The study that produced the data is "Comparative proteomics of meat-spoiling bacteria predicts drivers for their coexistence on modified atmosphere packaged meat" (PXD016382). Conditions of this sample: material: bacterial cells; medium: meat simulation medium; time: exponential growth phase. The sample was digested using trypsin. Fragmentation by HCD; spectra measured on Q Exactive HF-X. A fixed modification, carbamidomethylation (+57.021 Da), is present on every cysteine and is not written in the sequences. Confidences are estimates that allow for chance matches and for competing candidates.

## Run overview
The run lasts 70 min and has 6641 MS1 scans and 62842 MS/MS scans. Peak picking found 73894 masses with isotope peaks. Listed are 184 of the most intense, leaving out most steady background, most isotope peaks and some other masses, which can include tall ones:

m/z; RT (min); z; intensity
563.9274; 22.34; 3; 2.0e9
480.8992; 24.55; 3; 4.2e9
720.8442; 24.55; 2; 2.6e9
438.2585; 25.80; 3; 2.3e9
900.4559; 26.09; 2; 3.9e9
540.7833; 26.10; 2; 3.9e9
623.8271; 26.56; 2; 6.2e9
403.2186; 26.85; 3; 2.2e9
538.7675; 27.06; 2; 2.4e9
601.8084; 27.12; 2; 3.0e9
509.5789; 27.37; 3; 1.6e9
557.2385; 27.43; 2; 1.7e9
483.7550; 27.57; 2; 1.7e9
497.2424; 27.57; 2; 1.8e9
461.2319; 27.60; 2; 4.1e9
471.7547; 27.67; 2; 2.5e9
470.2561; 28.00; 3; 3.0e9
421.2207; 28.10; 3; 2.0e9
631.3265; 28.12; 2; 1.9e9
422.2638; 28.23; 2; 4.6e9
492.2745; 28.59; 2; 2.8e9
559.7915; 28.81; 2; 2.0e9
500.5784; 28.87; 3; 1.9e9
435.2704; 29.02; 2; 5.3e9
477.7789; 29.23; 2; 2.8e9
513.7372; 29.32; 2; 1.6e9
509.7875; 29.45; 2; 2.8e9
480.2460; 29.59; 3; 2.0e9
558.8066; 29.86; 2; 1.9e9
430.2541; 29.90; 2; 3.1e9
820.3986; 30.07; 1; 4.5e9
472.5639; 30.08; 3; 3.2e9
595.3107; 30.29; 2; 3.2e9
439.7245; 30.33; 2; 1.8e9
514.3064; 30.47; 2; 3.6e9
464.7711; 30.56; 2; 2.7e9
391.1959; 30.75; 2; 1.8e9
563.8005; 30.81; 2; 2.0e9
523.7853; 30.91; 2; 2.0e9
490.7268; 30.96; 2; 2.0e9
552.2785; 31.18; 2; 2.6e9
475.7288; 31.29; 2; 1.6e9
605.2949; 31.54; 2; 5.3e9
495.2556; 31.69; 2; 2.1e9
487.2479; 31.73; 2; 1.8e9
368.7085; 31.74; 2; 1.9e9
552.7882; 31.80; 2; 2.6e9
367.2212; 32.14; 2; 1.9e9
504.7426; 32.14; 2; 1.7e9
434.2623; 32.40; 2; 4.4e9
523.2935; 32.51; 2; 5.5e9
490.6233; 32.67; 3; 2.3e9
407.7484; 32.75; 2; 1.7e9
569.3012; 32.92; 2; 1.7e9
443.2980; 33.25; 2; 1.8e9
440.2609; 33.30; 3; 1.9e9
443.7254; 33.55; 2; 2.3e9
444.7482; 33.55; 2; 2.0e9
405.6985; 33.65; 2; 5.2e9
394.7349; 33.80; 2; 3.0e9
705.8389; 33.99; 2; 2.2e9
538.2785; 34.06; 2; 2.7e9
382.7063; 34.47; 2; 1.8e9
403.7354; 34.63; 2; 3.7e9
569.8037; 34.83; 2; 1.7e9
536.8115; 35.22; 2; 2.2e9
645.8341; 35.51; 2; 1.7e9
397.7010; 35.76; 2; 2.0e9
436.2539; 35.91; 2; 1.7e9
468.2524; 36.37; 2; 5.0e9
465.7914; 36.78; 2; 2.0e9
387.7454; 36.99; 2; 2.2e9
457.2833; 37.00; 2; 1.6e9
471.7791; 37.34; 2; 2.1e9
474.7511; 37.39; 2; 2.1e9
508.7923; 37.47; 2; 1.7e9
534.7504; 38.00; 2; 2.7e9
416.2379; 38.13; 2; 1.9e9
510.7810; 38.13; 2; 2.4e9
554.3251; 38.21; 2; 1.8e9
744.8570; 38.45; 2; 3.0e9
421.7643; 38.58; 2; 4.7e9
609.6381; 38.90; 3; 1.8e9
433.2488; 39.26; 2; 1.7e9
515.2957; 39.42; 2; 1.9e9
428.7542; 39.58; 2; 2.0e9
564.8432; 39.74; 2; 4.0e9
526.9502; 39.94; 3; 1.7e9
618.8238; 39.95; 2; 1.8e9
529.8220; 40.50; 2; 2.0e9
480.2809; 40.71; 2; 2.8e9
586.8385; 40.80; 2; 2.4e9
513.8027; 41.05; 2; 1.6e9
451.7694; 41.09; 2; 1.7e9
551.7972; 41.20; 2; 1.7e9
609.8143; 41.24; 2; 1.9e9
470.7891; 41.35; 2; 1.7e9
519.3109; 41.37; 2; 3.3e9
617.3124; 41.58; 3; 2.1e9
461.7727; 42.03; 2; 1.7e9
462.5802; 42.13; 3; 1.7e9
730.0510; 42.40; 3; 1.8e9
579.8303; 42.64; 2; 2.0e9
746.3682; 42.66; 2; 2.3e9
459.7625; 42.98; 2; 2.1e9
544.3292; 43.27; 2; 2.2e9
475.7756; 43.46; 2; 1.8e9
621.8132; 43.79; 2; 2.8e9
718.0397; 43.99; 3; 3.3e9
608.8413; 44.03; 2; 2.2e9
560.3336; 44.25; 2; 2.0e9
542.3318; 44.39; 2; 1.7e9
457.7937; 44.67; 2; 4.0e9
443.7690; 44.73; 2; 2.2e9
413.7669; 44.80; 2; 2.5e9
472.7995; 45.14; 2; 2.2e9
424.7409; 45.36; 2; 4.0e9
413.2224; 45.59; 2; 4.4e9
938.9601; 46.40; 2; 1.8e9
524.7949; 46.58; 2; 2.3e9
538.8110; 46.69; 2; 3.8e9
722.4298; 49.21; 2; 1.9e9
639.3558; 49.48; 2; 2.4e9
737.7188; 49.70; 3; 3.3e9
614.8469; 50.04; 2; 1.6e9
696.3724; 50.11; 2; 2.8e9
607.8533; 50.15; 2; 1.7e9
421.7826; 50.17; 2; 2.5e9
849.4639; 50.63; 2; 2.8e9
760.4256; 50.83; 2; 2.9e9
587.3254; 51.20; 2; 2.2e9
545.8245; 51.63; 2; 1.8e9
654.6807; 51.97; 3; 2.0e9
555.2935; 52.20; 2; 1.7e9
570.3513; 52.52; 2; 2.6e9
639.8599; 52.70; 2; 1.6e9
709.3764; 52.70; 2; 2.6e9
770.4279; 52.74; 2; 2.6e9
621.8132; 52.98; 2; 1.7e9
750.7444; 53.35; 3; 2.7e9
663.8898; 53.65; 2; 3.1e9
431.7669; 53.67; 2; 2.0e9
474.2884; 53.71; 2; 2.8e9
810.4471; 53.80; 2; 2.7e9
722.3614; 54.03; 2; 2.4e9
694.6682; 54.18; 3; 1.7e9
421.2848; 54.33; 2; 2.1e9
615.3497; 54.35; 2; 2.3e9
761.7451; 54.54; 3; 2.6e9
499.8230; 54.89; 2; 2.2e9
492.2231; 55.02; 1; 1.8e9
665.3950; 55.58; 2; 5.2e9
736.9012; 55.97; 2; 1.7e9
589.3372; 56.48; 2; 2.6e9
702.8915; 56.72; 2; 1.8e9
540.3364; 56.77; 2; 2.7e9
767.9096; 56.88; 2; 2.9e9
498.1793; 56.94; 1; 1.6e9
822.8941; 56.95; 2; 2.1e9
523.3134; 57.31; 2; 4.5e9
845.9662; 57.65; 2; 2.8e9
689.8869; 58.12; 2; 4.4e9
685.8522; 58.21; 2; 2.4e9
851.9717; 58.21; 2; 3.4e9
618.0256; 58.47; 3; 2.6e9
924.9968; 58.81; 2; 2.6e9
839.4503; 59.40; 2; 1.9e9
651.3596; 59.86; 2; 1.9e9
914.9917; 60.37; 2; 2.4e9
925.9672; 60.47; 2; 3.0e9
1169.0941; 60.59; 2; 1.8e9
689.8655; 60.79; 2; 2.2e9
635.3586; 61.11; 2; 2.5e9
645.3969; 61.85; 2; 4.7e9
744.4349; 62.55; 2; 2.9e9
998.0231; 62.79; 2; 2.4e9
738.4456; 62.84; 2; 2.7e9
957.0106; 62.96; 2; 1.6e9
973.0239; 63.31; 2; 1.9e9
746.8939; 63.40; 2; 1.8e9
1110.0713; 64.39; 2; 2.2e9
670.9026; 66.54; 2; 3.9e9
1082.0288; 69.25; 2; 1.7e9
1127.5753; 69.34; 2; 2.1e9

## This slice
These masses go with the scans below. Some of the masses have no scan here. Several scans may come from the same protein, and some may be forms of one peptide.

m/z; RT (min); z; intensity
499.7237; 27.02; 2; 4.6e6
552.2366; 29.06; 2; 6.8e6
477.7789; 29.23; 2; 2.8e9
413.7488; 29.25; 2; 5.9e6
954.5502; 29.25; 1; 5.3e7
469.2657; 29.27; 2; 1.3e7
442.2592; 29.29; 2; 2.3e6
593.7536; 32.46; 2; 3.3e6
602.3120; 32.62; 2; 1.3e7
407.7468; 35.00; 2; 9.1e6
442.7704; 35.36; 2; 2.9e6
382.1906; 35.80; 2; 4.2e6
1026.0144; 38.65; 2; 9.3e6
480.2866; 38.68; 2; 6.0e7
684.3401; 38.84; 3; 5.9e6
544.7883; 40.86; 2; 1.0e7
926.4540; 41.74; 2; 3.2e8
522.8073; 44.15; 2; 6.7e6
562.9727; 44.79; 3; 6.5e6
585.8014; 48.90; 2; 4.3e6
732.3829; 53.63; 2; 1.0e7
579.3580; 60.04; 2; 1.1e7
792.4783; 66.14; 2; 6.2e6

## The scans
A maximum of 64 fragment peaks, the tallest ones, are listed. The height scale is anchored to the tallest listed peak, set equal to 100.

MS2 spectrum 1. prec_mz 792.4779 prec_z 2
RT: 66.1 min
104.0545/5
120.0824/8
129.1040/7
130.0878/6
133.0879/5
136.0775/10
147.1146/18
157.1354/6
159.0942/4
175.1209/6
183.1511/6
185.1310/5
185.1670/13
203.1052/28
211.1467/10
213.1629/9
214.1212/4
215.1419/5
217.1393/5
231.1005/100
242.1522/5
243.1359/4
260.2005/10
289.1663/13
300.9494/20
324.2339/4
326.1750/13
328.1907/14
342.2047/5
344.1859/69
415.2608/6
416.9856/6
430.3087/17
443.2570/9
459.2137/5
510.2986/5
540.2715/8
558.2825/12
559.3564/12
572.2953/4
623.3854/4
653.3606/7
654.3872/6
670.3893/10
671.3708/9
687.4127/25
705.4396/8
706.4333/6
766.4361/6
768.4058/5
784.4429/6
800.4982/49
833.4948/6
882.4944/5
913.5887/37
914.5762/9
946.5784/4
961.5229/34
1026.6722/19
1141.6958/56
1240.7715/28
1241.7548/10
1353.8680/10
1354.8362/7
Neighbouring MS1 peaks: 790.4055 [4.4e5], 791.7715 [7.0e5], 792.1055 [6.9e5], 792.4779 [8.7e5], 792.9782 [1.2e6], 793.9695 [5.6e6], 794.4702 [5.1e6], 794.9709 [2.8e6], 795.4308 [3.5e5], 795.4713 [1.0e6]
Possible peptides:
  TELVDLLIQEGLIK: 99%
From: Amidohydrolase (RAK27_04165, A0AAW9JYR7)
Fragment annotation: y_1-H2O at 129.1040, y_1-NH3 at 130.0878, y_1 at 147.1146, internal LV-CO at 185.1670, a_2 at 203.1052, internal LV at 213.1629, internal EL-CO at 215.1419, b_2 at 231.1005, internal IQ at 242.1522, internal EL at 243.1359, y_2 at 260.2005, b_3-H2O at 326.1750, internal LVD at 328.1907, internal ELV at 342.2047, b_3 at 344.1859, a_4 at 415.2608, y_4 at 430.3087, b_4 at 443.2570, b_5-H2O at 540.2715, b_5 at 558.2825, y_5 at 559.3564, b_6-H2O at 653.3606, y_6-NH3 at 670.3893, b_6 at 671.3708, y_6 at 687.4127, y_7 at 800.4982, y_8 at 913.5887, y_9 at 1026.6722, y_10 at 1141.6958, y_11 at 1240.7715

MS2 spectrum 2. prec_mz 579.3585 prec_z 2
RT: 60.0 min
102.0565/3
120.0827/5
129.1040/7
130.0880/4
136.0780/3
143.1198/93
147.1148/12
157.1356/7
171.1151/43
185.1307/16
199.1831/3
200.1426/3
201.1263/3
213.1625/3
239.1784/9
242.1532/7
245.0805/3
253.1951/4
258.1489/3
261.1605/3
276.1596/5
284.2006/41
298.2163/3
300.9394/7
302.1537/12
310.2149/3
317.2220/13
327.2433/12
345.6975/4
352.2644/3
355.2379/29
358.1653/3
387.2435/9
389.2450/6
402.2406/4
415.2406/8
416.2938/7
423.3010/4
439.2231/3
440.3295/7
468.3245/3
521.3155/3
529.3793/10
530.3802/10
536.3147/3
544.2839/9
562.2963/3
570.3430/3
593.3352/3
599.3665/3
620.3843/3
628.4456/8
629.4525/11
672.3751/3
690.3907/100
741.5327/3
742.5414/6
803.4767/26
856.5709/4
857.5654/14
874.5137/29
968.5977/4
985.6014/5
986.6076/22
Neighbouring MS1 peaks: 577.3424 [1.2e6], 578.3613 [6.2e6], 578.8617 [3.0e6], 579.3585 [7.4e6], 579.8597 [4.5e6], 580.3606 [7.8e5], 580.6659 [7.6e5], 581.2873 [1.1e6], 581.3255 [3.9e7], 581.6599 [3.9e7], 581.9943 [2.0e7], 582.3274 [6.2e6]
Possible peptides:
  GLLALPGFIEK: 99%
From: Amidohydrolase (RAK27_04165, A0AAW9JYR7)
Fragment annotation: E immonium at 102.0565, F immonium at 120.0827, y_1-H2O at 129.1040, y_1-NH3 at 130.0880, a_2 at 143.1198, y_1 at 147.1148, internal LA-CO at 157.1356, b_2 at 171.1151, internal LA at 185.1307, y_2-H2O at 258.1489, y_2 at 276.1596, b_3 at 284.2006, internal LLA at 298.2163, internal PGF at 302.1537, a_4 at 327.2433, y_6++ at 345.6975, b_4 at 355.2379, y_3 at 389.2450, y_7++ at 402.2406, internal LPGF at 415.2406, a_5 at 440.3295, b_5 at 468.3245, y_4 at 536.3147, internal PGFIE at 544.2839, y_5 at 593.3352, y_6-H2O at 672.3751, y_6 at 690.3907, y_7 at 803.4767, y_8 at 874.5137
Likely interfering peptide: GIEDLVLVGIK (2+, m/z 578.36): y_3 at 317.2220, y_4 at 416.2938, y_5 at 529.3793, y_6 at 628.4456, y_7 at 741.5327, y_9 at 985.6014

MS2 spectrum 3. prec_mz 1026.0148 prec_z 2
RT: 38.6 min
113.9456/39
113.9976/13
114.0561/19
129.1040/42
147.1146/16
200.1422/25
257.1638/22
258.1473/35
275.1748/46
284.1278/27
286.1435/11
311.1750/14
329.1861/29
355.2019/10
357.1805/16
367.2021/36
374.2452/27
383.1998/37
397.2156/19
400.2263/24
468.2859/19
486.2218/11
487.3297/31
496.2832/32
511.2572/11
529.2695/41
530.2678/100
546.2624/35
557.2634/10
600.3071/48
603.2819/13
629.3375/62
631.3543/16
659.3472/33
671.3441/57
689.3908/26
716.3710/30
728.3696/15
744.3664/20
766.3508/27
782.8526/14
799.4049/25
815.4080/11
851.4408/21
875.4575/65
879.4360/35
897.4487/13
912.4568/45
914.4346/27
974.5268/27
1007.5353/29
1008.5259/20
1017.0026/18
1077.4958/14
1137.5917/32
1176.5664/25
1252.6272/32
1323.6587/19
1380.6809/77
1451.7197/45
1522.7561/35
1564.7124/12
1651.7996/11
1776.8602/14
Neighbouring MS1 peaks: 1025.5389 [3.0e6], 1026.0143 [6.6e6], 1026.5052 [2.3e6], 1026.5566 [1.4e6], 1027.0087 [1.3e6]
Possible peptides:
  AKEAEAAGADYVGESDLVQK: 99%
From: Large ribosomal subunit protein uL1 (rplA, A0AAW9JXZ9)
Fragment annotation: y_1-H2O at 129.1040, y_1 at 147.1146, b_2 at 200.1422, y_2-H2O at 257.1638, y_2-NH3 at 258.1473, y_2 at 275.1748, internal VGE at 286.1435, b_3-H2O at 311.1750, b_3 at 329.1861, y_3 at 374.2452, b_4-NH3 at 383.1998, b_4 at 400.2263, y_4 at 487.3297, b_5-H2O at 511.2572, b_5 at 529.2695, b_6 at 600.3071, b_7 at 671.3441, y_6 at 689.3908, b_8 at 728.3696, b_16++ at 782.8526, b_9 at 799.4049, y_8 at 875.4575, b_10 at 914.4346, y_9 at 974.5268, p-H2O++ at 1017.0026, b_11 at 1077.4958, y_10 at 1137.5917, b_12 at 1176.5664, y_11 at 1252.6272, y_12 at 1323.6587, y_13 at 1380.6809, y_14 at 1451.7197, y_15 at 1522.7561, y_16 at 1651.7996, b_18 at 1776.8602

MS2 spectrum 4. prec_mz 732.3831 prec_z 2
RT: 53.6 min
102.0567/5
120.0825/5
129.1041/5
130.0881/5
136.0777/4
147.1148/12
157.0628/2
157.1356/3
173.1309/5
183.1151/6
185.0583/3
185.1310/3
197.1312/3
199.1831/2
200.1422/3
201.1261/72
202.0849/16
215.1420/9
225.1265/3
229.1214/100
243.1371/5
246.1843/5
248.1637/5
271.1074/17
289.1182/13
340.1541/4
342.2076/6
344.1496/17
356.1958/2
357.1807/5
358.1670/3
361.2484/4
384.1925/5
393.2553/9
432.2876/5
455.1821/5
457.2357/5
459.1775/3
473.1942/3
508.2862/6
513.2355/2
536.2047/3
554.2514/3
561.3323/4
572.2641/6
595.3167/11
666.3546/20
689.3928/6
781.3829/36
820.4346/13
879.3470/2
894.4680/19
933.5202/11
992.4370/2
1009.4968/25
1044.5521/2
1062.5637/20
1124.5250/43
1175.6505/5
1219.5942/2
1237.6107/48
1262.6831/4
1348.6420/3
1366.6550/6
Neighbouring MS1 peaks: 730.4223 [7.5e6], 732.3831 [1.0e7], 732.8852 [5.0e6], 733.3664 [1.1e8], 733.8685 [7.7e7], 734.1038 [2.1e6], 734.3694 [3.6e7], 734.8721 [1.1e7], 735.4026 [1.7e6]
Possible peptides:
  SNSIELMQEALTK: 99%
From: Amidohydrolase (RAK27_04165, A0AAW9JYR7)
Fragment annotation: E immonium at 102.0567, y_1-H2O at 129.1041, y_1-NH3 at 130.0881, y_1 at 147.1148, b_2-NH3 at 185.0583, b_2 at 202.0849, y_2 at 248.1637, b_3-H2O at 271.1074, b_3 at 289.1182, y_3 at 361.2484, b_4-H2O at 384.1925, y_4 at 432.2876, b_5-H2O at 513.2355, y_5 at 561.3323, y_6 at 689.3928, y_7 at 820.4346, y_8 at 933.5202, y_9-H2O at 1044.5521, y_9 at 1062.5637, y_10 at 1175.6505, y_11 at 1262.6831
Likely interfering peptide: VELDDLDASDFVK (2+, m/z 733.37): b_2 at 229.1214, y_2 at 246.1843, b_3 at 342.2076, y_3 at 393.2553, b_4 at 457.2357, y_4 at 508.2862, b_5 at 572.2641, y_5 at 595.3167, y_6 at 666.3546, y_7 at 781.3829, y_8 at 894.4680, y_9 at 1009.4968, y_10 at 1124.5250, y_11 at 1237.6107, y_12 at 1366.6550

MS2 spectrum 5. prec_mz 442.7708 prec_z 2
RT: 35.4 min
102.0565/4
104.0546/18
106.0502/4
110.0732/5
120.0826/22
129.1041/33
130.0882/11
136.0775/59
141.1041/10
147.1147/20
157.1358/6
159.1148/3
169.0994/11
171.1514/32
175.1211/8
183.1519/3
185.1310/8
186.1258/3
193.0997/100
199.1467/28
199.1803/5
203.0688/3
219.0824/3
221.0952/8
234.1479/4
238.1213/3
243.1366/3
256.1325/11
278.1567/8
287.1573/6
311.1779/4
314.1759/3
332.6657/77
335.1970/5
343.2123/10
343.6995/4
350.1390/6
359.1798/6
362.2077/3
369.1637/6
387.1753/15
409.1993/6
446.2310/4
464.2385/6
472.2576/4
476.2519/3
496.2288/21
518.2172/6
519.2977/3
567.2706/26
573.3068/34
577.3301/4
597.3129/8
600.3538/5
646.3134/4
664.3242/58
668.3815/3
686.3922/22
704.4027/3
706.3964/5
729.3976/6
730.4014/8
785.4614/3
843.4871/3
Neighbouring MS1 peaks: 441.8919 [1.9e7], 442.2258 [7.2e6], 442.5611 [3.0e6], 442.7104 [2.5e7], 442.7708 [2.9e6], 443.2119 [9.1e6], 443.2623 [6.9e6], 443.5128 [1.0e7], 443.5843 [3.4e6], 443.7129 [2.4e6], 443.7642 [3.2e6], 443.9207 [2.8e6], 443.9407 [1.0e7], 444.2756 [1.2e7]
Possible peptides:
  VVLPNGTGK: 99%
From: Large ribosomal subunit protein uL1 (rplA, A0AAW9JXZ9)
Fragment annotation: y_1-H2O at 129.1041, y_1-NH3 at 130.0882, y_1 at 147.1147, a_2 at 171.1514, y_2-H2O at 186.1258, b_2 at 199.1467, y_6++ at 287.1573, y_7++ at 343.6995, y_4 at 362.2077, y_5 at 476.2519, y_6 at 573.3068, y_7-H2O at 668.3815, y_7 at 686.3922, y_8 at 785.4614

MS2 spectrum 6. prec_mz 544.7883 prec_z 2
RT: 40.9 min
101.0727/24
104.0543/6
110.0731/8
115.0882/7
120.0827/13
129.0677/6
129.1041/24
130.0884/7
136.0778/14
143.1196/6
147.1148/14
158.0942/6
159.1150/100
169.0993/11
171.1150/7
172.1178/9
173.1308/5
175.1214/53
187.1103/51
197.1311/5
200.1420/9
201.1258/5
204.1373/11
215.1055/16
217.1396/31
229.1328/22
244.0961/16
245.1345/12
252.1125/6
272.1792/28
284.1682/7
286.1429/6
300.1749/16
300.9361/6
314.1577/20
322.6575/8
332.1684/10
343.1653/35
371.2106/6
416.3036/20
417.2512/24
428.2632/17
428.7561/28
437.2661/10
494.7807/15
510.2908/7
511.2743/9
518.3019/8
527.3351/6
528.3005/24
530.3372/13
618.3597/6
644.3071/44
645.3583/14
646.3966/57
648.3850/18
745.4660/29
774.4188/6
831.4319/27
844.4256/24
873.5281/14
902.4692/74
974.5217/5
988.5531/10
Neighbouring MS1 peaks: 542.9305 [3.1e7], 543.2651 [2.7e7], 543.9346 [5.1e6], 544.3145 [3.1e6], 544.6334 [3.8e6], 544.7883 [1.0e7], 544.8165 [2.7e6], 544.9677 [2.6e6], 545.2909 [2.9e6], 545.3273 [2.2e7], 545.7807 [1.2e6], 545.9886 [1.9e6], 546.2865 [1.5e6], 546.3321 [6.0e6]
Possible peptides:
  SVAGEDILER: 99%
From: Transporter substrate-binding domain-containing protein (RAK27_00100, A0AAW9JKJ9)
Fragment annotation: y_1-NH3 at 158.0942, a_2 at 159.1150, b_2-H2O at 169.0993, y_1 at 175.1214, b_2 at 187.1103, y_3 at 417.2512, y_4 at 530.3372, y_7 at 831.4319, y_8 at 902.4692

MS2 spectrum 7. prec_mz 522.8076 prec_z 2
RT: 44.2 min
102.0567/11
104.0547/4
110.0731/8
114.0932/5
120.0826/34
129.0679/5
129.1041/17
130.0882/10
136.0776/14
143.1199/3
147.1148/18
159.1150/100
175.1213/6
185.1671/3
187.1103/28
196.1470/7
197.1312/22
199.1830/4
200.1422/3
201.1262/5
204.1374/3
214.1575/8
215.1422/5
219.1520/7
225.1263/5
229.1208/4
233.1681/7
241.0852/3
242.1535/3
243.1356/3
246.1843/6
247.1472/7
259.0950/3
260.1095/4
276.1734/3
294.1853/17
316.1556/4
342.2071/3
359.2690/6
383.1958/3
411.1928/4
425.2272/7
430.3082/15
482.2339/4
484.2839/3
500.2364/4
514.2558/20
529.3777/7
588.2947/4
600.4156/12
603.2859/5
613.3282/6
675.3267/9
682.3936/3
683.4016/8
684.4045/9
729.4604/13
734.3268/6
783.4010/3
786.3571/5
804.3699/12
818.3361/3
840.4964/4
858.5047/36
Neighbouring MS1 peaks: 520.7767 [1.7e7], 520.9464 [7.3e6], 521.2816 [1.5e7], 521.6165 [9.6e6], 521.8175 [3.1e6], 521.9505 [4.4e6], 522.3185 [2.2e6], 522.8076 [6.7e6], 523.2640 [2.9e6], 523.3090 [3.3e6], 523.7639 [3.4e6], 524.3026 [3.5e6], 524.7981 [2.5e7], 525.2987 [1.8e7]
Possible peptides:
  SVEEAVALVK: 99%
From: Large ribosomal subunit protein uL1 (rplA, A0AAW9JXZ9)
Fragment annotation: E immonium at 102.0567, y_1-H2O at 129.1041, y_1-NH3 at 130.0882, y_1 at 147.1148, a_2 at 159.1150, b_2 at 187.1103, internal VE-CO at 201.1262, internal VE at 229.1208, internal EE-H2O at 241.0852, internal AVA at 242.1535, y_2 at 246.1843, internal EE at 259.0950, b_3 at 316.1556, y_3 at 359.2690, y_4 at 430.3082, y_5 at 529.3777, y_6 at 600.4156, y_7 at 729.4604, y_8-H2O at 840.4964, y_8 at 858.5047

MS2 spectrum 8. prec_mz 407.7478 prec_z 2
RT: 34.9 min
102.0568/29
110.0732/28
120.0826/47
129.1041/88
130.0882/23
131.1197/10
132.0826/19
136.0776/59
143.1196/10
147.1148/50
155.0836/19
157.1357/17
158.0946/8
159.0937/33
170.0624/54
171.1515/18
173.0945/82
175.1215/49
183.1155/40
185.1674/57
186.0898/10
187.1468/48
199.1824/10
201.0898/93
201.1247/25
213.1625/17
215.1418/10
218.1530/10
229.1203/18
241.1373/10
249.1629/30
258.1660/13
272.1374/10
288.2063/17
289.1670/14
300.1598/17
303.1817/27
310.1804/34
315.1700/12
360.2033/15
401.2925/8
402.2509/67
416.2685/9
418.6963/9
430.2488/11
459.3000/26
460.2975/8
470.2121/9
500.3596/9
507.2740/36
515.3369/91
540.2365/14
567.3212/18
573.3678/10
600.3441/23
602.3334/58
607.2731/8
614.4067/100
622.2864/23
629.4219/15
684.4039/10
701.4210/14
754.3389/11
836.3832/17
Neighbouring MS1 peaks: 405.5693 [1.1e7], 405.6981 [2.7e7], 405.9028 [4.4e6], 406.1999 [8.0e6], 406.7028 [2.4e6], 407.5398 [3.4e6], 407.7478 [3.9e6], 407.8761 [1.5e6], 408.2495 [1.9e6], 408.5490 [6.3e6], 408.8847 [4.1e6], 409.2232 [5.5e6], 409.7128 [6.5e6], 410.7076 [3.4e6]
Possible peptides:
  AEVLLNR: 98%
From: Amidohydrolase (RAK27_04165, A0AAW9JYR7)
Fragment annotation: E immonium at 102.0568, y_1-NH3 at 158.0946, a_2 at 173.0945, y_1 at 175.1215, b_2 at 201.0898, y_2-NH3 at 272.1374, y_2 at 289.1670, b_3 at 300.1598, y_3 at 402.2509, y_4 at 515.3369, y_5 at 614.4067

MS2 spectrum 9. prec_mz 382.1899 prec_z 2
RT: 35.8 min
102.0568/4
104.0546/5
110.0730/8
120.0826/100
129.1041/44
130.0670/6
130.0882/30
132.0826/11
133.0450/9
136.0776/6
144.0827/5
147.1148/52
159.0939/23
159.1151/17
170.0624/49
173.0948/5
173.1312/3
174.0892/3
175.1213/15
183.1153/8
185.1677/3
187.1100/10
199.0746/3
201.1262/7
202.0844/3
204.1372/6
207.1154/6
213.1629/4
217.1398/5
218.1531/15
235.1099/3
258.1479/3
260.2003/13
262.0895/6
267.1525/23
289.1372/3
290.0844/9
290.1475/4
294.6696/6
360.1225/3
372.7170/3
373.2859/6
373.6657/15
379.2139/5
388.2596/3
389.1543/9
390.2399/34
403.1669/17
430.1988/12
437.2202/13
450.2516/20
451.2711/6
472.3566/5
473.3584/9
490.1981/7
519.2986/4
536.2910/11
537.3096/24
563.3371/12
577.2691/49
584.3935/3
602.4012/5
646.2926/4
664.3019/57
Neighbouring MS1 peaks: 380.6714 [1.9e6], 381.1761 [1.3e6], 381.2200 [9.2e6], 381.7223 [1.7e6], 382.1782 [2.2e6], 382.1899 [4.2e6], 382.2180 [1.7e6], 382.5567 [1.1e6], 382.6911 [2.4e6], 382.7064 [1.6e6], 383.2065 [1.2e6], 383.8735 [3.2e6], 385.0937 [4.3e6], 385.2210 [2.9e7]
Possible peptides:
  VSFD[-18.0106]DAK: 50%
  VSFDD[-18.0106]AK: 40%
From: Large ribosomal subunit protein uL1 (rplA, A0AAW9JXZ9)
Fragment annotation under the best match: F immonium at 120.0826, y_1-H2O at 129.1041, y_1-NH3 at 130.0882, y_1 at 147.1148, a_2 at 159.1151, b_2 at 187.1100, y_2-NH3 at 201.1262, internal SF-CO at 207.1154, y_2 at 218.1531, internal SF at 235.1099, y_5++ at 289.1372, internal FD[-18.0106]D at 360.1225, y_4 at 430.1988, y_5 at 577.2691, y_6-H2O at 646.2926, y_6 at 664.3019

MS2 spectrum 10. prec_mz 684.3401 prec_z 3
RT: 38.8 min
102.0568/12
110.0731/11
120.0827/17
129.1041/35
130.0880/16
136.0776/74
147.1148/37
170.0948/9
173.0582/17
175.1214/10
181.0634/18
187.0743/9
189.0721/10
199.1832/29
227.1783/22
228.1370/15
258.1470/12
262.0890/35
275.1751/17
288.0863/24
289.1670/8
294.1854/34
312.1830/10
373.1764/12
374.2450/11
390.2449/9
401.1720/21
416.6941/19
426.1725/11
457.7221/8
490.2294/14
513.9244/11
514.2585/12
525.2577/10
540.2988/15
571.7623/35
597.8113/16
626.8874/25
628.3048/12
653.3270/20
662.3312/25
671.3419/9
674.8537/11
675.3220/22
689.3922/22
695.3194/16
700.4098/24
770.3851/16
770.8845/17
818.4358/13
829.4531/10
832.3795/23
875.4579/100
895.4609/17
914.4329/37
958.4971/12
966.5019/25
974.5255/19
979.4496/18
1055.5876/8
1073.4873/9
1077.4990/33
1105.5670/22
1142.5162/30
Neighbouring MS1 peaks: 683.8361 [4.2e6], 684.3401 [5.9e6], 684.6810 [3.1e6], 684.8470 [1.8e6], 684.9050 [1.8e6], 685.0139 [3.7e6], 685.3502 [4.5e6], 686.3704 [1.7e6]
The same neutral mass as scan 3, in a different charge state and at about the same time. Recurring here: that scan's b_10, b_11, y_1, y_2, y_3, y_6, y_8 and y_9.
Possible peptides:
  AKEAEAAGADYVGESDLVQK: 90%
From: Large ribosomal subunit protein uL1 (rplA, A0AAW9JXZ9)
Fragment annotation: E immonium at 102.0568, y_1-H2O at 129.1041, y_1-NH3 at 130.0880, Y immonium at 136.0776, y_1 at 147.1148, y_2-NH3 at 258.1470, y_2 at 275.1751, internal VGES at 373.1764, y_3 at 374.2450, internal EAEA at 401.1720, b_10++ at 457.7221, y_12++ at 662.3312, b_7 at 671.3419, y_6 at 689.3922, y_7 at 818.4358, y_8 at 875.4579, b_10 at 914.4329, y_9 at 974.5255, b_11 at 1077.4990
Likely interfering peptide: IIYFHNYENR (2+, m/z 684.85): y_1 at 175.1214, b_2 at 227.1783, y_2 at 289.1670, b_3 at 390.2449, y_5 at 695.3194, y_6 at 832.3795, y_7 at 979.4496, y_8 at 1142.5162

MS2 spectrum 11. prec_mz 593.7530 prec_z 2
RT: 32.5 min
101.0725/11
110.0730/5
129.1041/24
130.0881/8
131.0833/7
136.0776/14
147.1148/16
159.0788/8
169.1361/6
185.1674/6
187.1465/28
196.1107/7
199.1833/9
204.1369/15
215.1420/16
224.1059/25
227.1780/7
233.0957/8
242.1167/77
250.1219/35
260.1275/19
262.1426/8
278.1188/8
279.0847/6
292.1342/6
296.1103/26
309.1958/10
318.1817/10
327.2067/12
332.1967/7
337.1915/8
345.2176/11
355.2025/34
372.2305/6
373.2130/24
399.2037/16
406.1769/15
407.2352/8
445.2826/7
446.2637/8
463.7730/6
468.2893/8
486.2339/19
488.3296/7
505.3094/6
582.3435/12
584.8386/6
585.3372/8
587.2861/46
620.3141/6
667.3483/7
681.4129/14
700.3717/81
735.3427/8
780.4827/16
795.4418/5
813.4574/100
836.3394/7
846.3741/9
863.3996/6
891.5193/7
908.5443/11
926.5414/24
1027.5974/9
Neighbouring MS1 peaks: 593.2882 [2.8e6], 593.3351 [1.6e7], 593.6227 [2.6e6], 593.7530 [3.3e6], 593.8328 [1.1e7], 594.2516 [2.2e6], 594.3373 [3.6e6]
Possible peptides:
  CYQDGEWTK: 90%
From: Zinc ribbon domain-containing protein (RAK27_10300, A0AAW9JU52)
Fragment annotation: y_1-NH3 at 130.0881, Y immonium at 136.0776, y_1 at 147.1148, a_2 at 296.1103, y_5 at 620.3141, y_6 at 735.3427, y_7-NH3 at 846.3741, y_7 at 863.3996

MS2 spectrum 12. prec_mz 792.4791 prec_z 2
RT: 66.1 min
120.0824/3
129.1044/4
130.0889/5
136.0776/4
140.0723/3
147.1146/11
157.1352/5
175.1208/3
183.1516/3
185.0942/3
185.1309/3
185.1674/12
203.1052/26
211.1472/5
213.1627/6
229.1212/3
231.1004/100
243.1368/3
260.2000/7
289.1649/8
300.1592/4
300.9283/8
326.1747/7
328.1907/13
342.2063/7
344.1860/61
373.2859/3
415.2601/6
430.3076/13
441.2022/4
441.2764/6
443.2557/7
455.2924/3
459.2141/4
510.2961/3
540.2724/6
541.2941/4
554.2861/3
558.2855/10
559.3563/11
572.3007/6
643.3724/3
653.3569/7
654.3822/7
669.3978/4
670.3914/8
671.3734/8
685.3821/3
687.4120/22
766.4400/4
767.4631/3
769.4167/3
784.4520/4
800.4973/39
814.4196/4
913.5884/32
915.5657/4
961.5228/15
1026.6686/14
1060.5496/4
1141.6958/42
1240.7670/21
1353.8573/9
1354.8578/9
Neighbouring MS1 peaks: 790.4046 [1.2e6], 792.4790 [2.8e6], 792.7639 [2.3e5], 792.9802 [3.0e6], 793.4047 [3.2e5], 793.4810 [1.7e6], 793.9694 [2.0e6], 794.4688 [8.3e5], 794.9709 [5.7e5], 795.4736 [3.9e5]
Same precursor as scan 1 and at about the same time. Recurring here: that scan's y_4, y_5, y_6, y_7, y_8, y_9, y_10 and y_11.
Possible peptides:
  TELVDLLIQEGLIK: 99%
From: Amidohydrolase (RAK27_04165, A0AAW9JYR7)
Fragment annotation: y_1-H2O at 129.1044, y_1-NH3 at 130.0889, y_1 at 147.1146, internal LV-CO at 185.1674, a_2 at 203.1052, internal LV at 213.1627, internal DL at 229.1212, b_2 at 231.1004, internal EL at 243.1368, y_2 at 260.2000, internal EGL at 300.1592, b_3-H2O at 326.1747, internal LVD at 328.1907, internal ELV at 342.2063, b_3 at 344.1860, y_3 at 373.2859, a_4 at 415.2601, y_4 at 430.3076, internal LVDL at 441.2764, b_4 at 443.2557, internal DLLI at 455.2924, b_5-H2O at 540.2724, b_5 at 558.2855, y_5 at 559.3563, a_6 at 643.3724, b_6-H2O at 653.3569, y_6-H2O at 669.3978, y_6-NH3 at 670.3914, b_6 at 671.3734, y_6 at 687.4120, b_7-H2O at 766.4400, b_7 at 784.4520, y_7 at 800.4973, y_8 at 913.5884, y_9 at 1026.6686, y_10 at 1141.6958, y_11 at 1240.7670, y_12 at 1353.8573, y_12 M+1 at 1354.8578

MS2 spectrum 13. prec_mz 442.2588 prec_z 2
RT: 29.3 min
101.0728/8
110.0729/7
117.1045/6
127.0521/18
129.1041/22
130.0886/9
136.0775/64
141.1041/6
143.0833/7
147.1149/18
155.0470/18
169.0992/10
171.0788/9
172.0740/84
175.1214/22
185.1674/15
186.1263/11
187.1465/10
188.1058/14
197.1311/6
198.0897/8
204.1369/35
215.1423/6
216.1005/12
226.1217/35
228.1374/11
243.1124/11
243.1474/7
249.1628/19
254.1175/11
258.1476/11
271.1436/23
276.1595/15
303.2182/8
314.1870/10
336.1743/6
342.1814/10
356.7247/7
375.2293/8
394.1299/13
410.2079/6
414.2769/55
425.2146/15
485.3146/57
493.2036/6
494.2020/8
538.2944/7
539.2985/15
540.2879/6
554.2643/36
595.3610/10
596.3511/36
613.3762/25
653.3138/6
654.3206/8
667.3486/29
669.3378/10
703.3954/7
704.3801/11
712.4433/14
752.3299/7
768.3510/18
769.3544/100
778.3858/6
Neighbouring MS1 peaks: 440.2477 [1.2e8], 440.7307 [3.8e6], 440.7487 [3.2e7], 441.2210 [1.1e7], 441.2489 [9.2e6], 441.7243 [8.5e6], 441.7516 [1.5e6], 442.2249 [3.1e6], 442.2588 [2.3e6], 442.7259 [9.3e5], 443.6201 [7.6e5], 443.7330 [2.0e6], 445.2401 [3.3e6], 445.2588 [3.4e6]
Possible peptides:
  GNVQAPIGK: 99%
From: Large ribosomal subunit protein uL1 (rplA, A0AAW9JXZ9)
Fragment annotation: Q immonium at 101.0728, y_1-H2O at 129.1041, y_1-NH3 at 130.0886, y_1 at 147.1149, b_2-NH3 at 155.0470, b_2 at 172.0740, y_2-H2O at 186.1263, y_2 at 204.1369, a_3 at 243.1474, b_3-NH3 at 254.1175, b_3 at 271.1436, internal NVQ at 342.1814, y_7++ at 356.7247, y_4 at 414.2769, y_5 at 485.3146, y_6-NH3 at 596.3511, y_6 at 613.3762, y_7 at 712.4433

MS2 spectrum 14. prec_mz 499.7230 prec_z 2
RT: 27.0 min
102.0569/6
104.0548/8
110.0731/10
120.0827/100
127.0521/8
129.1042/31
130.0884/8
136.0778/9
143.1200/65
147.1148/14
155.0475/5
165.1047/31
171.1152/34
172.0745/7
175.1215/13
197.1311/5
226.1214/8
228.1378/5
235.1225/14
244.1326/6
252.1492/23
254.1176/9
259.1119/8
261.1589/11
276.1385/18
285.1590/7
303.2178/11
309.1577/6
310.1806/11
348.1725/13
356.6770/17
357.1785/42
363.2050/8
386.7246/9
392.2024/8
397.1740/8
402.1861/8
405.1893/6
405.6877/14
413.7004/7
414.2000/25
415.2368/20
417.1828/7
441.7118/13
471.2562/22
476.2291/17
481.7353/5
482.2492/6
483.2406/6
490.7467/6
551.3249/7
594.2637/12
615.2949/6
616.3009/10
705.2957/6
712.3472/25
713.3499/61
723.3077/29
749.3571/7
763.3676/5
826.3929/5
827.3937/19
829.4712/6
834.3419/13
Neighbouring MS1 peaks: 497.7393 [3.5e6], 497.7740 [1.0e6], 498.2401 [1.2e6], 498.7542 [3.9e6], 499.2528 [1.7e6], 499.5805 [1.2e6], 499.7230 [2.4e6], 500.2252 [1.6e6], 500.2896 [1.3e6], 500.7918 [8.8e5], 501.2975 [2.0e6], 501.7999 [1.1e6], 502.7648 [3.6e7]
Possible peptides:
  FQESDMNK: 99%
From: Zinc ribbon domain-containing protein (RAK27_10300, A0AAW9JU52)
Fragment annotation: E immonium at 102.0569, M immonium at 104.0548, F immonium at 120.0827, y_1-H2O at 129.1042, y_1-NH3 at 130.0884, y_1 at 147.1148, y_2-NH3 at 244.1326, y_4++ at 254.1176, b_2-NH3 at 259.1119, y_2 at 261.1589, b_2 at 276.1385, y_3 at 392.2024, y_7-H2O++ at 417.1828, y_5 at 594.2637, y_6-H2O at 705.2957, y_6 at 723.3077, y_7-NH3 at 834.3419

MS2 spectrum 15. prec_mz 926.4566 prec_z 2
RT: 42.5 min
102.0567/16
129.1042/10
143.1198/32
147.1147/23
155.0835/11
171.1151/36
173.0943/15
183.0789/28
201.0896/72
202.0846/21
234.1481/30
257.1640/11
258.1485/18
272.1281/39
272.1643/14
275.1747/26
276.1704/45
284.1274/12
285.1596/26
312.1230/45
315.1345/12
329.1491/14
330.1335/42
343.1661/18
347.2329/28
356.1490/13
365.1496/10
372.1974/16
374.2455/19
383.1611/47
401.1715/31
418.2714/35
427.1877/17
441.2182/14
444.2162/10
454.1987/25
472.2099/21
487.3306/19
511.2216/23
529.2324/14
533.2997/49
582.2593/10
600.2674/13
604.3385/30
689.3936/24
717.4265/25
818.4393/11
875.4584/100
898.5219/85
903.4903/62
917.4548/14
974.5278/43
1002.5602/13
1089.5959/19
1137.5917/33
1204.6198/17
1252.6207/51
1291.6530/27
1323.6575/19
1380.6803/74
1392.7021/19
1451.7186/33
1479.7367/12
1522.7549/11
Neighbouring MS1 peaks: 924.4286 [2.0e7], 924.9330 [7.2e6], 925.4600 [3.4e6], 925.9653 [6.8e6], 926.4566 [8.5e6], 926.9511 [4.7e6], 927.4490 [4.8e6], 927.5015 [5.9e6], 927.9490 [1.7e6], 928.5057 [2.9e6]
Compared with scan 10, the neutral mass is about 199.10 Da lighter. The peaks in common include that scan's y_1, y_2, y_3, y_6, y_7, y_8 and y_9.
Possible peptides:
  EAEAAGADYVGESDLVQK: 90%
From: Large ribosomal subunit protein uL1 (rplA, A0AAW9JXZ9)
Fragment annotation: a_1 at 102.0567, y_1-H2O at 129.1042, y_1 at 147.1147, a_2 at 173.0943, b_2-H2O at 183.0789, b_2 at 201.0896, y_2-H2O at 257.1640, y_2-NH3 at 258.1485, internal AEA at 272.1281, y_2 at 275.1747, b_3-H2O at 312.1230, internal AGAD at 315.1345, internal EAAG at 329.1491, b_3 at 330.1335, internal AEAA at 343.1661, y_3 at 374.2455, b_4-H2O at 383.1611, b_4 at 401.1715, a_5 at 444.2162, b_5-H2O at 454.1987, b_5 at 472.2099, y_4 at 487.3306, b_6-H2O at 511.2216, b_6 at 529.2324, b_7-H2O at 582.2593, b_7 at 600.2674, y_6 at 689.3936, y_7 at 818.4393, y_8 at 875.4584, y_9 at 974.5278, y_10 at 1137.5917, y_11 at 1252.6207, y_12 at 1323.6575, y_13 at 1380.6803, y_14 at 1451.7186, y_15 at 1522.7549

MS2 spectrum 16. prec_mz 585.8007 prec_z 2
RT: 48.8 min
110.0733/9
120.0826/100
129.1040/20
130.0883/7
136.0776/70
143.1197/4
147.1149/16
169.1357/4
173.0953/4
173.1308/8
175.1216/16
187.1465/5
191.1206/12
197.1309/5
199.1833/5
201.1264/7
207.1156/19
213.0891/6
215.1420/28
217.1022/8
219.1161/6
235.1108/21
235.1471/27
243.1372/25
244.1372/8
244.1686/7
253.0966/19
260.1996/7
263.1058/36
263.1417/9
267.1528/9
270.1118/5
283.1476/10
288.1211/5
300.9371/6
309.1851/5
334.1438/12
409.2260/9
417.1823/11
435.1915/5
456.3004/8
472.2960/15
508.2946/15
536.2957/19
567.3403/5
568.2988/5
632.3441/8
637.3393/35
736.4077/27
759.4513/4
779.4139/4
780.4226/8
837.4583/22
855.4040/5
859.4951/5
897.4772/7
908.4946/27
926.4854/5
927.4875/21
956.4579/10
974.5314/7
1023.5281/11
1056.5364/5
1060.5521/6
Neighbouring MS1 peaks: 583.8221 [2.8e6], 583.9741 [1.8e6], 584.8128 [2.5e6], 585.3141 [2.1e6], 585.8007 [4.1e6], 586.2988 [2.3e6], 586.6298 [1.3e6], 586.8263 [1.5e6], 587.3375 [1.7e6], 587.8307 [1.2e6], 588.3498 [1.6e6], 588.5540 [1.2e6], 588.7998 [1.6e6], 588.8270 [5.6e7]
Possible peptides:
  FDATVEVAYR: 99%
From: Large ribosomal subunit protein uL1 (rplA, A0AAW9JXZ9)
Fragment annotation: F immonium at 120.0826, Y immonium at 136.0776, internal AT at 173.0953, internal TV-CO at 173.1308, y_1 at 175.1216, internal TV at 201.1264, a_2 at 235.1108, b_2 at 263.1058, internal DAT-H2O at 270.1118, internal DAT at 288.1211, b_3 at 334.1438, y_3 at 409.2260, b_4-H2O at 417.1823, b_4 at 435.1915, y_4 at 508.2946, y_5 at 637.3393, y_6 at 736.4077, y_7 at 837.4583, y_8 at 908.4946, y_9 at 1023.5281

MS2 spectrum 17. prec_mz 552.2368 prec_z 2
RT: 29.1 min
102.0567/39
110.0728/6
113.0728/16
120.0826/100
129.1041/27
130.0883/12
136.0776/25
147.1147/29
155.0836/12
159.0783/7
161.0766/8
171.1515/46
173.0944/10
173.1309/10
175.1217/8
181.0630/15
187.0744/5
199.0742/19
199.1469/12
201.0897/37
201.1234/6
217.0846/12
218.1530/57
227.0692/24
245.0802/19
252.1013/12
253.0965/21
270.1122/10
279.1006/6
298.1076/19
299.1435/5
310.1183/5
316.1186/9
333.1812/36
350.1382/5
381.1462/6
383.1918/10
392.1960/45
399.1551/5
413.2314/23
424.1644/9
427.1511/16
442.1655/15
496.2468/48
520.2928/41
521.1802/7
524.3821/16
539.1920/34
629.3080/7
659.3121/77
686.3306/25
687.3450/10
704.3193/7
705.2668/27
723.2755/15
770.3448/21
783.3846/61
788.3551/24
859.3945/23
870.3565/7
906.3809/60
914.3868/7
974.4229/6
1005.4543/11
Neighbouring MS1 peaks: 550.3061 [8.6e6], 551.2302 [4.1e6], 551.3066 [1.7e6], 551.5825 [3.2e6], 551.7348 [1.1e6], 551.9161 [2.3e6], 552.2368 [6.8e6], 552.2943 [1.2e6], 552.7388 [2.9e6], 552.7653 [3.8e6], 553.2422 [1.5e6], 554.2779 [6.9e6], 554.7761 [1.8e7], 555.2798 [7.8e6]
Possible peptides:
  EDAEYYDAK: 99%
From: Amidohydrolase (RAK27_04165, A0AAW9JYR7)
Fragment annotation: a_1 at 102.0567, y_1-H2O at 129.1041, y_1-NH3 at 130.0883, Y immonium at 136.0776, y_1 at 147.1147, y_2-NH3 at 201.1234, a_2 at 217.0846, y_2 at 218.1530, b_2-H2O at 227.0692, b_2 at 245.0802, b_3-H2O at 298.1076, b_3 at 316.1186, y_3 at 333.1812, internal YDA at 350.1382, b_4-H2O at 427.1511, internal YYD at 442.1655, y_4 at 496.2468, y_5 at 659.3121, y_6-H2O at 770.3448, y_6 at 788.3551, y_7 at 859.3945, y_8 at 974.4229

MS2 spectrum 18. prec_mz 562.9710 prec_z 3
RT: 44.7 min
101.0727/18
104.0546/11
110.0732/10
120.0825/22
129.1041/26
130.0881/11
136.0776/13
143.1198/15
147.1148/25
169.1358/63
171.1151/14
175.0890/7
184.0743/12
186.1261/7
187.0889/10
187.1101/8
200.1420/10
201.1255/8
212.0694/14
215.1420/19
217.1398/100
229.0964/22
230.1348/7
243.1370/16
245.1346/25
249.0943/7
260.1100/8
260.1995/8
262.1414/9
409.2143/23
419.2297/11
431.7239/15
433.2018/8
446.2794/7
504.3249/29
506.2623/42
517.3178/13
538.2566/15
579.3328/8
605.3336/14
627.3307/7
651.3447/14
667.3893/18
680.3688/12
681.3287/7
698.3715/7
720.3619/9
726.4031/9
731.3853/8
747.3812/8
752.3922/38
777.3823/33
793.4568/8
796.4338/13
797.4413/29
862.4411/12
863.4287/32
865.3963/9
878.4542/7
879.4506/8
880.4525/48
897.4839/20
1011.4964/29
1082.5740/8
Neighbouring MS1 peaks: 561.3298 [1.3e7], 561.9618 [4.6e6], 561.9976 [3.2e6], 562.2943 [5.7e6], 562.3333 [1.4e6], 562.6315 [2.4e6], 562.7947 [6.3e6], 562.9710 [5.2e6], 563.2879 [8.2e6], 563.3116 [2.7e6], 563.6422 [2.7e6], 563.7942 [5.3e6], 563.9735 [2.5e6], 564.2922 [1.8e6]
Possible peptides:
  VAISHAFALGDVSGSQK: 99%
From: Amidohydrolase (RAK27_04165, A0AAW9JYR7)
Fragment annotation: Q immonium at 101.0727, H immonium at 110.0732, F immonium at 120.0825, y_1-H2O at 129.1041, y_1-NH3 at 130.0881, a_2 at 143.1198, y_1 at 147.1148, b_2 at 171.1151, y_4 at 419.2297, y_5 at 506.2623, b_6 at 579.3328, y_6 at 605.3336, y_7 at 720.3619, b_7 at 726.4031, y_8 at 777.3823, b_8 at 797.4413, b_11 at 1082.5740
Likely interfering peptide: IMQTLEFDK (2+, m/z 562.79): b_2 at 245.1346, y_2 at 262.1414, y_3 at 409.2143, y_4 at 538.2566, y_5 at 651.3447, y_6 at 752.3922, y_7 at 880.4525, y_8 at 1011.4964

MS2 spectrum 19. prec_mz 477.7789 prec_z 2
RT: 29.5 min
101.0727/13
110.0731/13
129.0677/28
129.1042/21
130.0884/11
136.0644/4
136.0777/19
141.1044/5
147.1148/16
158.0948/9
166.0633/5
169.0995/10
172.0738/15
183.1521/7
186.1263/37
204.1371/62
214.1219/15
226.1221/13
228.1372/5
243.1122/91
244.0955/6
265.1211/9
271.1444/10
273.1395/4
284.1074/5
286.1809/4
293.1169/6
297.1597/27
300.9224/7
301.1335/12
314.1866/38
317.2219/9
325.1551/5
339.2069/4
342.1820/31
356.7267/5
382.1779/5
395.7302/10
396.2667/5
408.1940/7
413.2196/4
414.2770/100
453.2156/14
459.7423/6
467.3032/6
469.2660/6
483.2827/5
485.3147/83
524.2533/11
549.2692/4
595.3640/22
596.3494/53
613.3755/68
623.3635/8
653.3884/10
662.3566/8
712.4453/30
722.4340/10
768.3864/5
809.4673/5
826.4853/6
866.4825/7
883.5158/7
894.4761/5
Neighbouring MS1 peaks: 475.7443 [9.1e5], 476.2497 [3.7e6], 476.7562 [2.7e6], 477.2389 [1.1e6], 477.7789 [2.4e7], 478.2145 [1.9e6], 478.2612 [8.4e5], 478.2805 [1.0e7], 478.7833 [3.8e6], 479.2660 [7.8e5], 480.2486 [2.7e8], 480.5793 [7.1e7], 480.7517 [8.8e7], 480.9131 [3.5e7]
Against scan 13, the neutral mass is about 71.04 Da heavier. Recurring here: scan 13's y_1, y_2, y_4, y_5, y_6, y_7 and y_7++. Shifted by that mass: that scan's b_2 to 243.1122 (b_3 here), b_3 to 342.1820 (b_4 here).
Possible peptides:
  AGNVQAPIGK: 99%
From: Large ribosomal subunit protein uL1 (rplA, A0AAW9JXZ9)
Fragment annotation: a_2 at 101.0727, b_2 at 129.0677, y_1-H2O at 129.1042, y_1-NH3 at 130.0884, internal AP-CO at 141.1044, y_1 at 147.1148, internal AP at 169.0995, internal GN at 172.0738, y_2-H2O at 186.1263, y_2 at 204.1371, internal NV at 214.1219, internal VQ at 228.1372, b_3 at 243.1122, internal GNV at 271.1444, internal QAP at 297.1597, a_4 at 314.1866, y_3 at 317.2219, b_4-NH3 at 325.1551, internal APIG at 339.2069, b_4 at 342.1820, y_7++ at 356.7267, y_4-H2O at 396.2667, internal NVQA at 413.2196, y_4 at 414.2770, b_5-NH3 at 453.2156, p-NH3++ at 469.2660, y_5 at 485.3147, b_6-NH3 at 524.2533, y_6-NH3 at 596.3494, y_6 at 613.3755, y_7 at 712.4453, y_8-NH3 at 809.4673, y_8 at 826.4853, y_9-NH3 at 866.4825, y_9 at 883.5158

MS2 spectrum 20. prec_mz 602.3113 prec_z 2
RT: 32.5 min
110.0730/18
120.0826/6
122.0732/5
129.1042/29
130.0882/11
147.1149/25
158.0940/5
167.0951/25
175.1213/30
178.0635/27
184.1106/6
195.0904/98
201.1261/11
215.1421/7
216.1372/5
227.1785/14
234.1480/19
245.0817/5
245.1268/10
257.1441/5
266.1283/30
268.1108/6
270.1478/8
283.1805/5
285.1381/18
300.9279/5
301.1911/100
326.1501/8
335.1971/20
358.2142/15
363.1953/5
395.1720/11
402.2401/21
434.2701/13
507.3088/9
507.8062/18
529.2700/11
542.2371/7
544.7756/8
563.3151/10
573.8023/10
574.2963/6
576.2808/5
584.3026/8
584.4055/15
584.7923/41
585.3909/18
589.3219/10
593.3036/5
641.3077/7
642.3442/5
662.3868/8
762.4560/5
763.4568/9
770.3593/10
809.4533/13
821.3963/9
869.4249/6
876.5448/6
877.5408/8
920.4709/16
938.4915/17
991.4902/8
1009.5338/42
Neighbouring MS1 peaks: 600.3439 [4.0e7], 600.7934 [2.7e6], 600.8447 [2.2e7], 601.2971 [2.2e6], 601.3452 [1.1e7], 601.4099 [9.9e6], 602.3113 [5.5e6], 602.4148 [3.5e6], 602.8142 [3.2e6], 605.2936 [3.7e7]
Possible peptides:
  GHAEFVEVTSK: 99%
From: Transporter substrate-binding domain-containing protein (RAK27_00100, A0AAW9JKJ9)
Fragment annotation: H immonium at 110.0730, F immonium at 120.0826, y_1-H2O at 129.1042, y_1-NH3 at 130.0882, y_1 at 147.1149, a_2 at 167.0951, b_2 at 195.0904, internal VT at 201.1261, y_2-H2O at 216.1372, y_2 at 234.1480, b_3 at 266.1283, y_3 at 335.1971, b_4 at 395.1720, y_4 at 434.2701, b_5 at 542.2371, y_5 at 563.3151, y_10++ at 573.8023, p-H2O++ at 593.3036, b_6 at 641.3077, y_6 at 662.3868, b_7 at 770.3593, y_7 at 809.4533, b_8 at 869.4249, y_8 at 938.4915, y_9 at 1009.5338

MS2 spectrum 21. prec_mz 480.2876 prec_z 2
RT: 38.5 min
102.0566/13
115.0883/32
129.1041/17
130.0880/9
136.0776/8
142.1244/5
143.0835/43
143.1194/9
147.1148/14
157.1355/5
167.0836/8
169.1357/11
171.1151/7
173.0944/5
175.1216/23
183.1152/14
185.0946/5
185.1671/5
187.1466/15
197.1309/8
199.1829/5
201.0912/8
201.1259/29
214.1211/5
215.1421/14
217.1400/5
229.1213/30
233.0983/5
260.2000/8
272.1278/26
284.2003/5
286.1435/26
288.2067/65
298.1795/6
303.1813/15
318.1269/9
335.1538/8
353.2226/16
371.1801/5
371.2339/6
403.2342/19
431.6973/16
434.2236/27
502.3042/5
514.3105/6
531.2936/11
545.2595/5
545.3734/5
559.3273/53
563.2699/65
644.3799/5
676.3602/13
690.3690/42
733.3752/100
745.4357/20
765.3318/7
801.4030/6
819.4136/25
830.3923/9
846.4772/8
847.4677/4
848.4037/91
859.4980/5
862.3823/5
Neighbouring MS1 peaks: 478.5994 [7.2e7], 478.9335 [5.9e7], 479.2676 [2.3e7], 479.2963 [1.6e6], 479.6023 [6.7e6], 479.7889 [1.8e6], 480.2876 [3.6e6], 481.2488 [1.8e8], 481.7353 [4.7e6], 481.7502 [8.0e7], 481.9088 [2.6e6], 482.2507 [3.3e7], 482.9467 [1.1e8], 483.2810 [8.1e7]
Possible peptides:
  LTTIIDQR: 90%
Fragment annotation: y_1 at 175.1216, a_2 at 187.1466, b_2-H2O at 197.1309, b_2 at 215.1421, b_3-H2O at 298.1795, y_2 at 303.1813, y_4 at 531.2936, y_5 at 644.3799, y_6 at 745.4357, y_7 at 846.4772

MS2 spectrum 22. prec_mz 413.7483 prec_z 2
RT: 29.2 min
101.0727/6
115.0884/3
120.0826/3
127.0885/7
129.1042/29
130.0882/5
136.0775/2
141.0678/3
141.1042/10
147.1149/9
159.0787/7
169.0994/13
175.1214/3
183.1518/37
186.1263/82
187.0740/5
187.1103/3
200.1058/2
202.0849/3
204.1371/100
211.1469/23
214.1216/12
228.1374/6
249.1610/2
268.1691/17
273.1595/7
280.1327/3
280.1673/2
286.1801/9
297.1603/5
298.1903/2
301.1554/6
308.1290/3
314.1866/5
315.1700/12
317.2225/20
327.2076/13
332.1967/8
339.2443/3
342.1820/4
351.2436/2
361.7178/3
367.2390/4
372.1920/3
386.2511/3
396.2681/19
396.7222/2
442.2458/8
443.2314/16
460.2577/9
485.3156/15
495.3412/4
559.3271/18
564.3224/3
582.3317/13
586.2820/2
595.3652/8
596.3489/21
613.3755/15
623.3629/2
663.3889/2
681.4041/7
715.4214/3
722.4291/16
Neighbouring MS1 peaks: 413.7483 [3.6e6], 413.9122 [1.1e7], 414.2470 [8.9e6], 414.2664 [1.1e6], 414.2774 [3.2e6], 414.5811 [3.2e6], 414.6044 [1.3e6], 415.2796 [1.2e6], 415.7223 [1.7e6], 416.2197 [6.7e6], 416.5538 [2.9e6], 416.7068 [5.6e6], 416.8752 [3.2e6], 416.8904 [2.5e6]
Against scan 13, the neutral mass is about 57.02 Da lighter. The peaks in common include scan 13's y_1, y_2, y_5 and y_6. Shifted by that mass: scan 13's b_3 to 214.1216 (b_2 here).
Possible peptides:
  NVQAPIGK: 95%
From: Large ribosomal subunit protein uL1 (rplA, A0AAW9JXZ9)
Fragment annotation: Q immonium at 101.0727, y_1-H2O at 129.1042, y_1-NH3 at 130.0882, internal AP-CO at 141.1042, y_1 at 147.1149, internal AP at 169.0994, internal PI-CO at 183.1518, a_2 at 186.1263, y_2-NH3 at 187.1103, internal QA at 200.1058, y_2 at 204.1371, internal PI at 211.1469, b_2 at 214.1216, internal VQ at 228.1374, internal PIG at 268.1691, internal QAP at 297.1603, a_3 at 314.1866, y_3 at 317.2225, b_3 at 342.1820, y_4-H2O at 396.2681, y_5 at 485.3156, a_6 at 595.3652, y_6-NH3 at 596.3489, y_6 at 613.3755, b_6 at 623.3629

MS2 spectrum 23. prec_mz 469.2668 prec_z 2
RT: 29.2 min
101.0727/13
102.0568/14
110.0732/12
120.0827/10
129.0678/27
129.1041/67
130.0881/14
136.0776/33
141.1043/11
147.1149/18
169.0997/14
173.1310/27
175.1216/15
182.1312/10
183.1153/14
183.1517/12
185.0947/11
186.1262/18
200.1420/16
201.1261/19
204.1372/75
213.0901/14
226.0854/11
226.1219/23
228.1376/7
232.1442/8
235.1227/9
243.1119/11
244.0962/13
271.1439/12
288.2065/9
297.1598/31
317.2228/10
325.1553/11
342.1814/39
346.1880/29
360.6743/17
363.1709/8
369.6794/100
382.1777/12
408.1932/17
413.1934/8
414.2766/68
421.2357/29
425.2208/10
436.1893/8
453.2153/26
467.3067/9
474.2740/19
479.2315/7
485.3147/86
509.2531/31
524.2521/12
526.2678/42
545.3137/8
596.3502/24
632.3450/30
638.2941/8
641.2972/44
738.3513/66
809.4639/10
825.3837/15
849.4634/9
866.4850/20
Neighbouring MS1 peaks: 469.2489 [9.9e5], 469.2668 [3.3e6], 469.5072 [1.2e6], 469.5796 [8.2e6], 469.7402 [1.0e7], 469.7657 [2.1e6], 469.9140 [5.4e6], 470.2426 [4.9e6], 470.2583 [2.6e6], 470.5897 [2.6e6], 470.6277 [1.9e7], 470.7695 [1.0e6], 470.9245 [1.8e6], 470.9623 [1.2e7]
Against scan 19, the neutral mass is about 17.02 Da lighter. Shared peaks include that scan's b_2, b_3, b_4, y_1, y_2, y_3, y_4 and y_5. Moved by the same mass: that scan's y_6 to 596.3502, y_8 to 809.4639, y_9 to 866.4850.
Possible peptides:
  AGNVQ[-17.0265]APIGK: 70%
  AGN[-17.0265]VQAPIGK: 5%
From: Large ribosomal subunit protein uL1 (rplA, A0AAW9JXZ9), if the peptide is right
Fragment annotation under the best match: a_2 at 101.0727, b_2 at 129.0678, y_1-H2O at 129.1041, y_1-NH3 at 130.0881, y_1 at 147.1149, y_2-H2O at 186.1262, y_2 at 204.1372, b_3-NH3 at 226.0854, b_3 at 243.1119, internal GNV at 271.1439, y_3 at 317.2228, b_4-NH3 at 325.1553, b_4 at 342.1814, internal GNVQ[-17.0265] at 382.1777, y_4 at 414.2766, a_5 at 425.2208, b_5-NH3 at 436.1893, b_5 at 453.2153, y_5 at 485.3147, b_6 at 524.2521, y_6 at 596.3502, y_8 at 809.4639, y_9-NH3 at 849.4634, y_9 at 866.4850

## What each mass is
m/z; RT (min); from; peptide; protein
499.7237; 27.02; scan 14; FQESDMNK; Zinc ribbon domain-containing protein (A0AAW9JU52)
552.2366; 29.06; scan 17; EDAEYYDAK; Amidohydrolase (A0AAW9JYR7)
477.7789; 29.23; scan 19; AGNVQAPIGK; rplA
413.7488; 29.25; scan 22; NVQAPIGK; rplA
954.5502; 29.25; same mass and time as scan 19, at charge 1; AGNVQAPIGK; rplA
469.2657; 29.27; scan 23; AGNVQ[-17.0265]APIGK (uncertain); rplA, if the peptide is right
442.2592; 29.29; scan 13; GNVQAPIGK; rplA
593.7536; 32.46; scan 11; CYQDGEWTK; Zinc ribbon domain-containing protein (A0AAW9JU52)
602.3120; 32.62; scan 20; GHAEFVEVTSK; Transporter substrate-binding domain-containing protein (A0AAW9JKJ9)
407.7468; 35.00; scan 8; AEVLLNR; Amidohydrolase (A0AAW9JYR7)
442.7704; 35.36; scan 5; VVLPNGTGK; rplA
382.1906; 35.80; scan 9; VSFD[-18.0106]DAK (site uncertain); rplA
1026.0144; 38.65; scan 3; AKEAEAAGADYVGESDLVQK; rplA
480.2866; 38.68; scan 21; LTTIIDQR; -
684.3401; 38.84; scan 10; AKEAEAAGADYVGESDLVQK; rplA
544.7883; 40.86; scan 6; SVAGEDILER; Transporter substrate-binding domain-containing protein (A0AAW9JKJ9)
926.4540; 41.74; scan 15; EAEAAGADYVGESDLVQK; rplA
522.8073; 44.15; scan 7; SVEEAVALVK; rplA
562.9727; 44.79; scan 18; VAISHAFALGDVSGSQK; Amidohydrolase (A0AAW9JYR7)
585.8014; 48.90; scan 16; FDATVEVAYR; rplA
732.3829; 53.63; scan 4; SNSIELMQEALTK; Amidohydrolase (A0AAW9JYR7)
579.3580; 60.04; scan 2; GLLALPGFIEK; Amidohydrolase (A0AAW9JYR7)
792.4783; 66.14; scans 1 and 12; TELVDLLIQEGLIK; Amidohydrolase (A0AAW9JYR7)

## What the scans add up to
- Scans 1, 2, 4, 8, 12, 17 and 18: 6 peptides of Amidohydrolase (RAK27_04165, A0AAW9JYR7). These scans cover residues 28-41, 52-71, 115-121, 174-186 and 252-268 of its 406 residues.
- Scans 3, 5, 7, 9, 10, 13, 15, 16, 19 and 22: 9 peptides of Large ribosomal subunit protein uL1 (rplA, A0AAW9JXZ9). These scans cover residues 22-31, 38-47, 63-71, 84-103 and 168-184 of its 229 residues. Scan 23 may belong here too.
- Scans 6 and 20: 2 peptides of Transporter substrate-binding domain-containing protein (RAK27_00100, A0AAW9JKJ9). These scans cover residues 28-37 and 85-95 of its 265 residues.
- Scans 11 and 14: 2 peptides of Zinc ribbon domain-containing protein (RAK27_10300, A0AAW9JU52). These scans cover residues 36-44 and 60-67 of its 89 residues.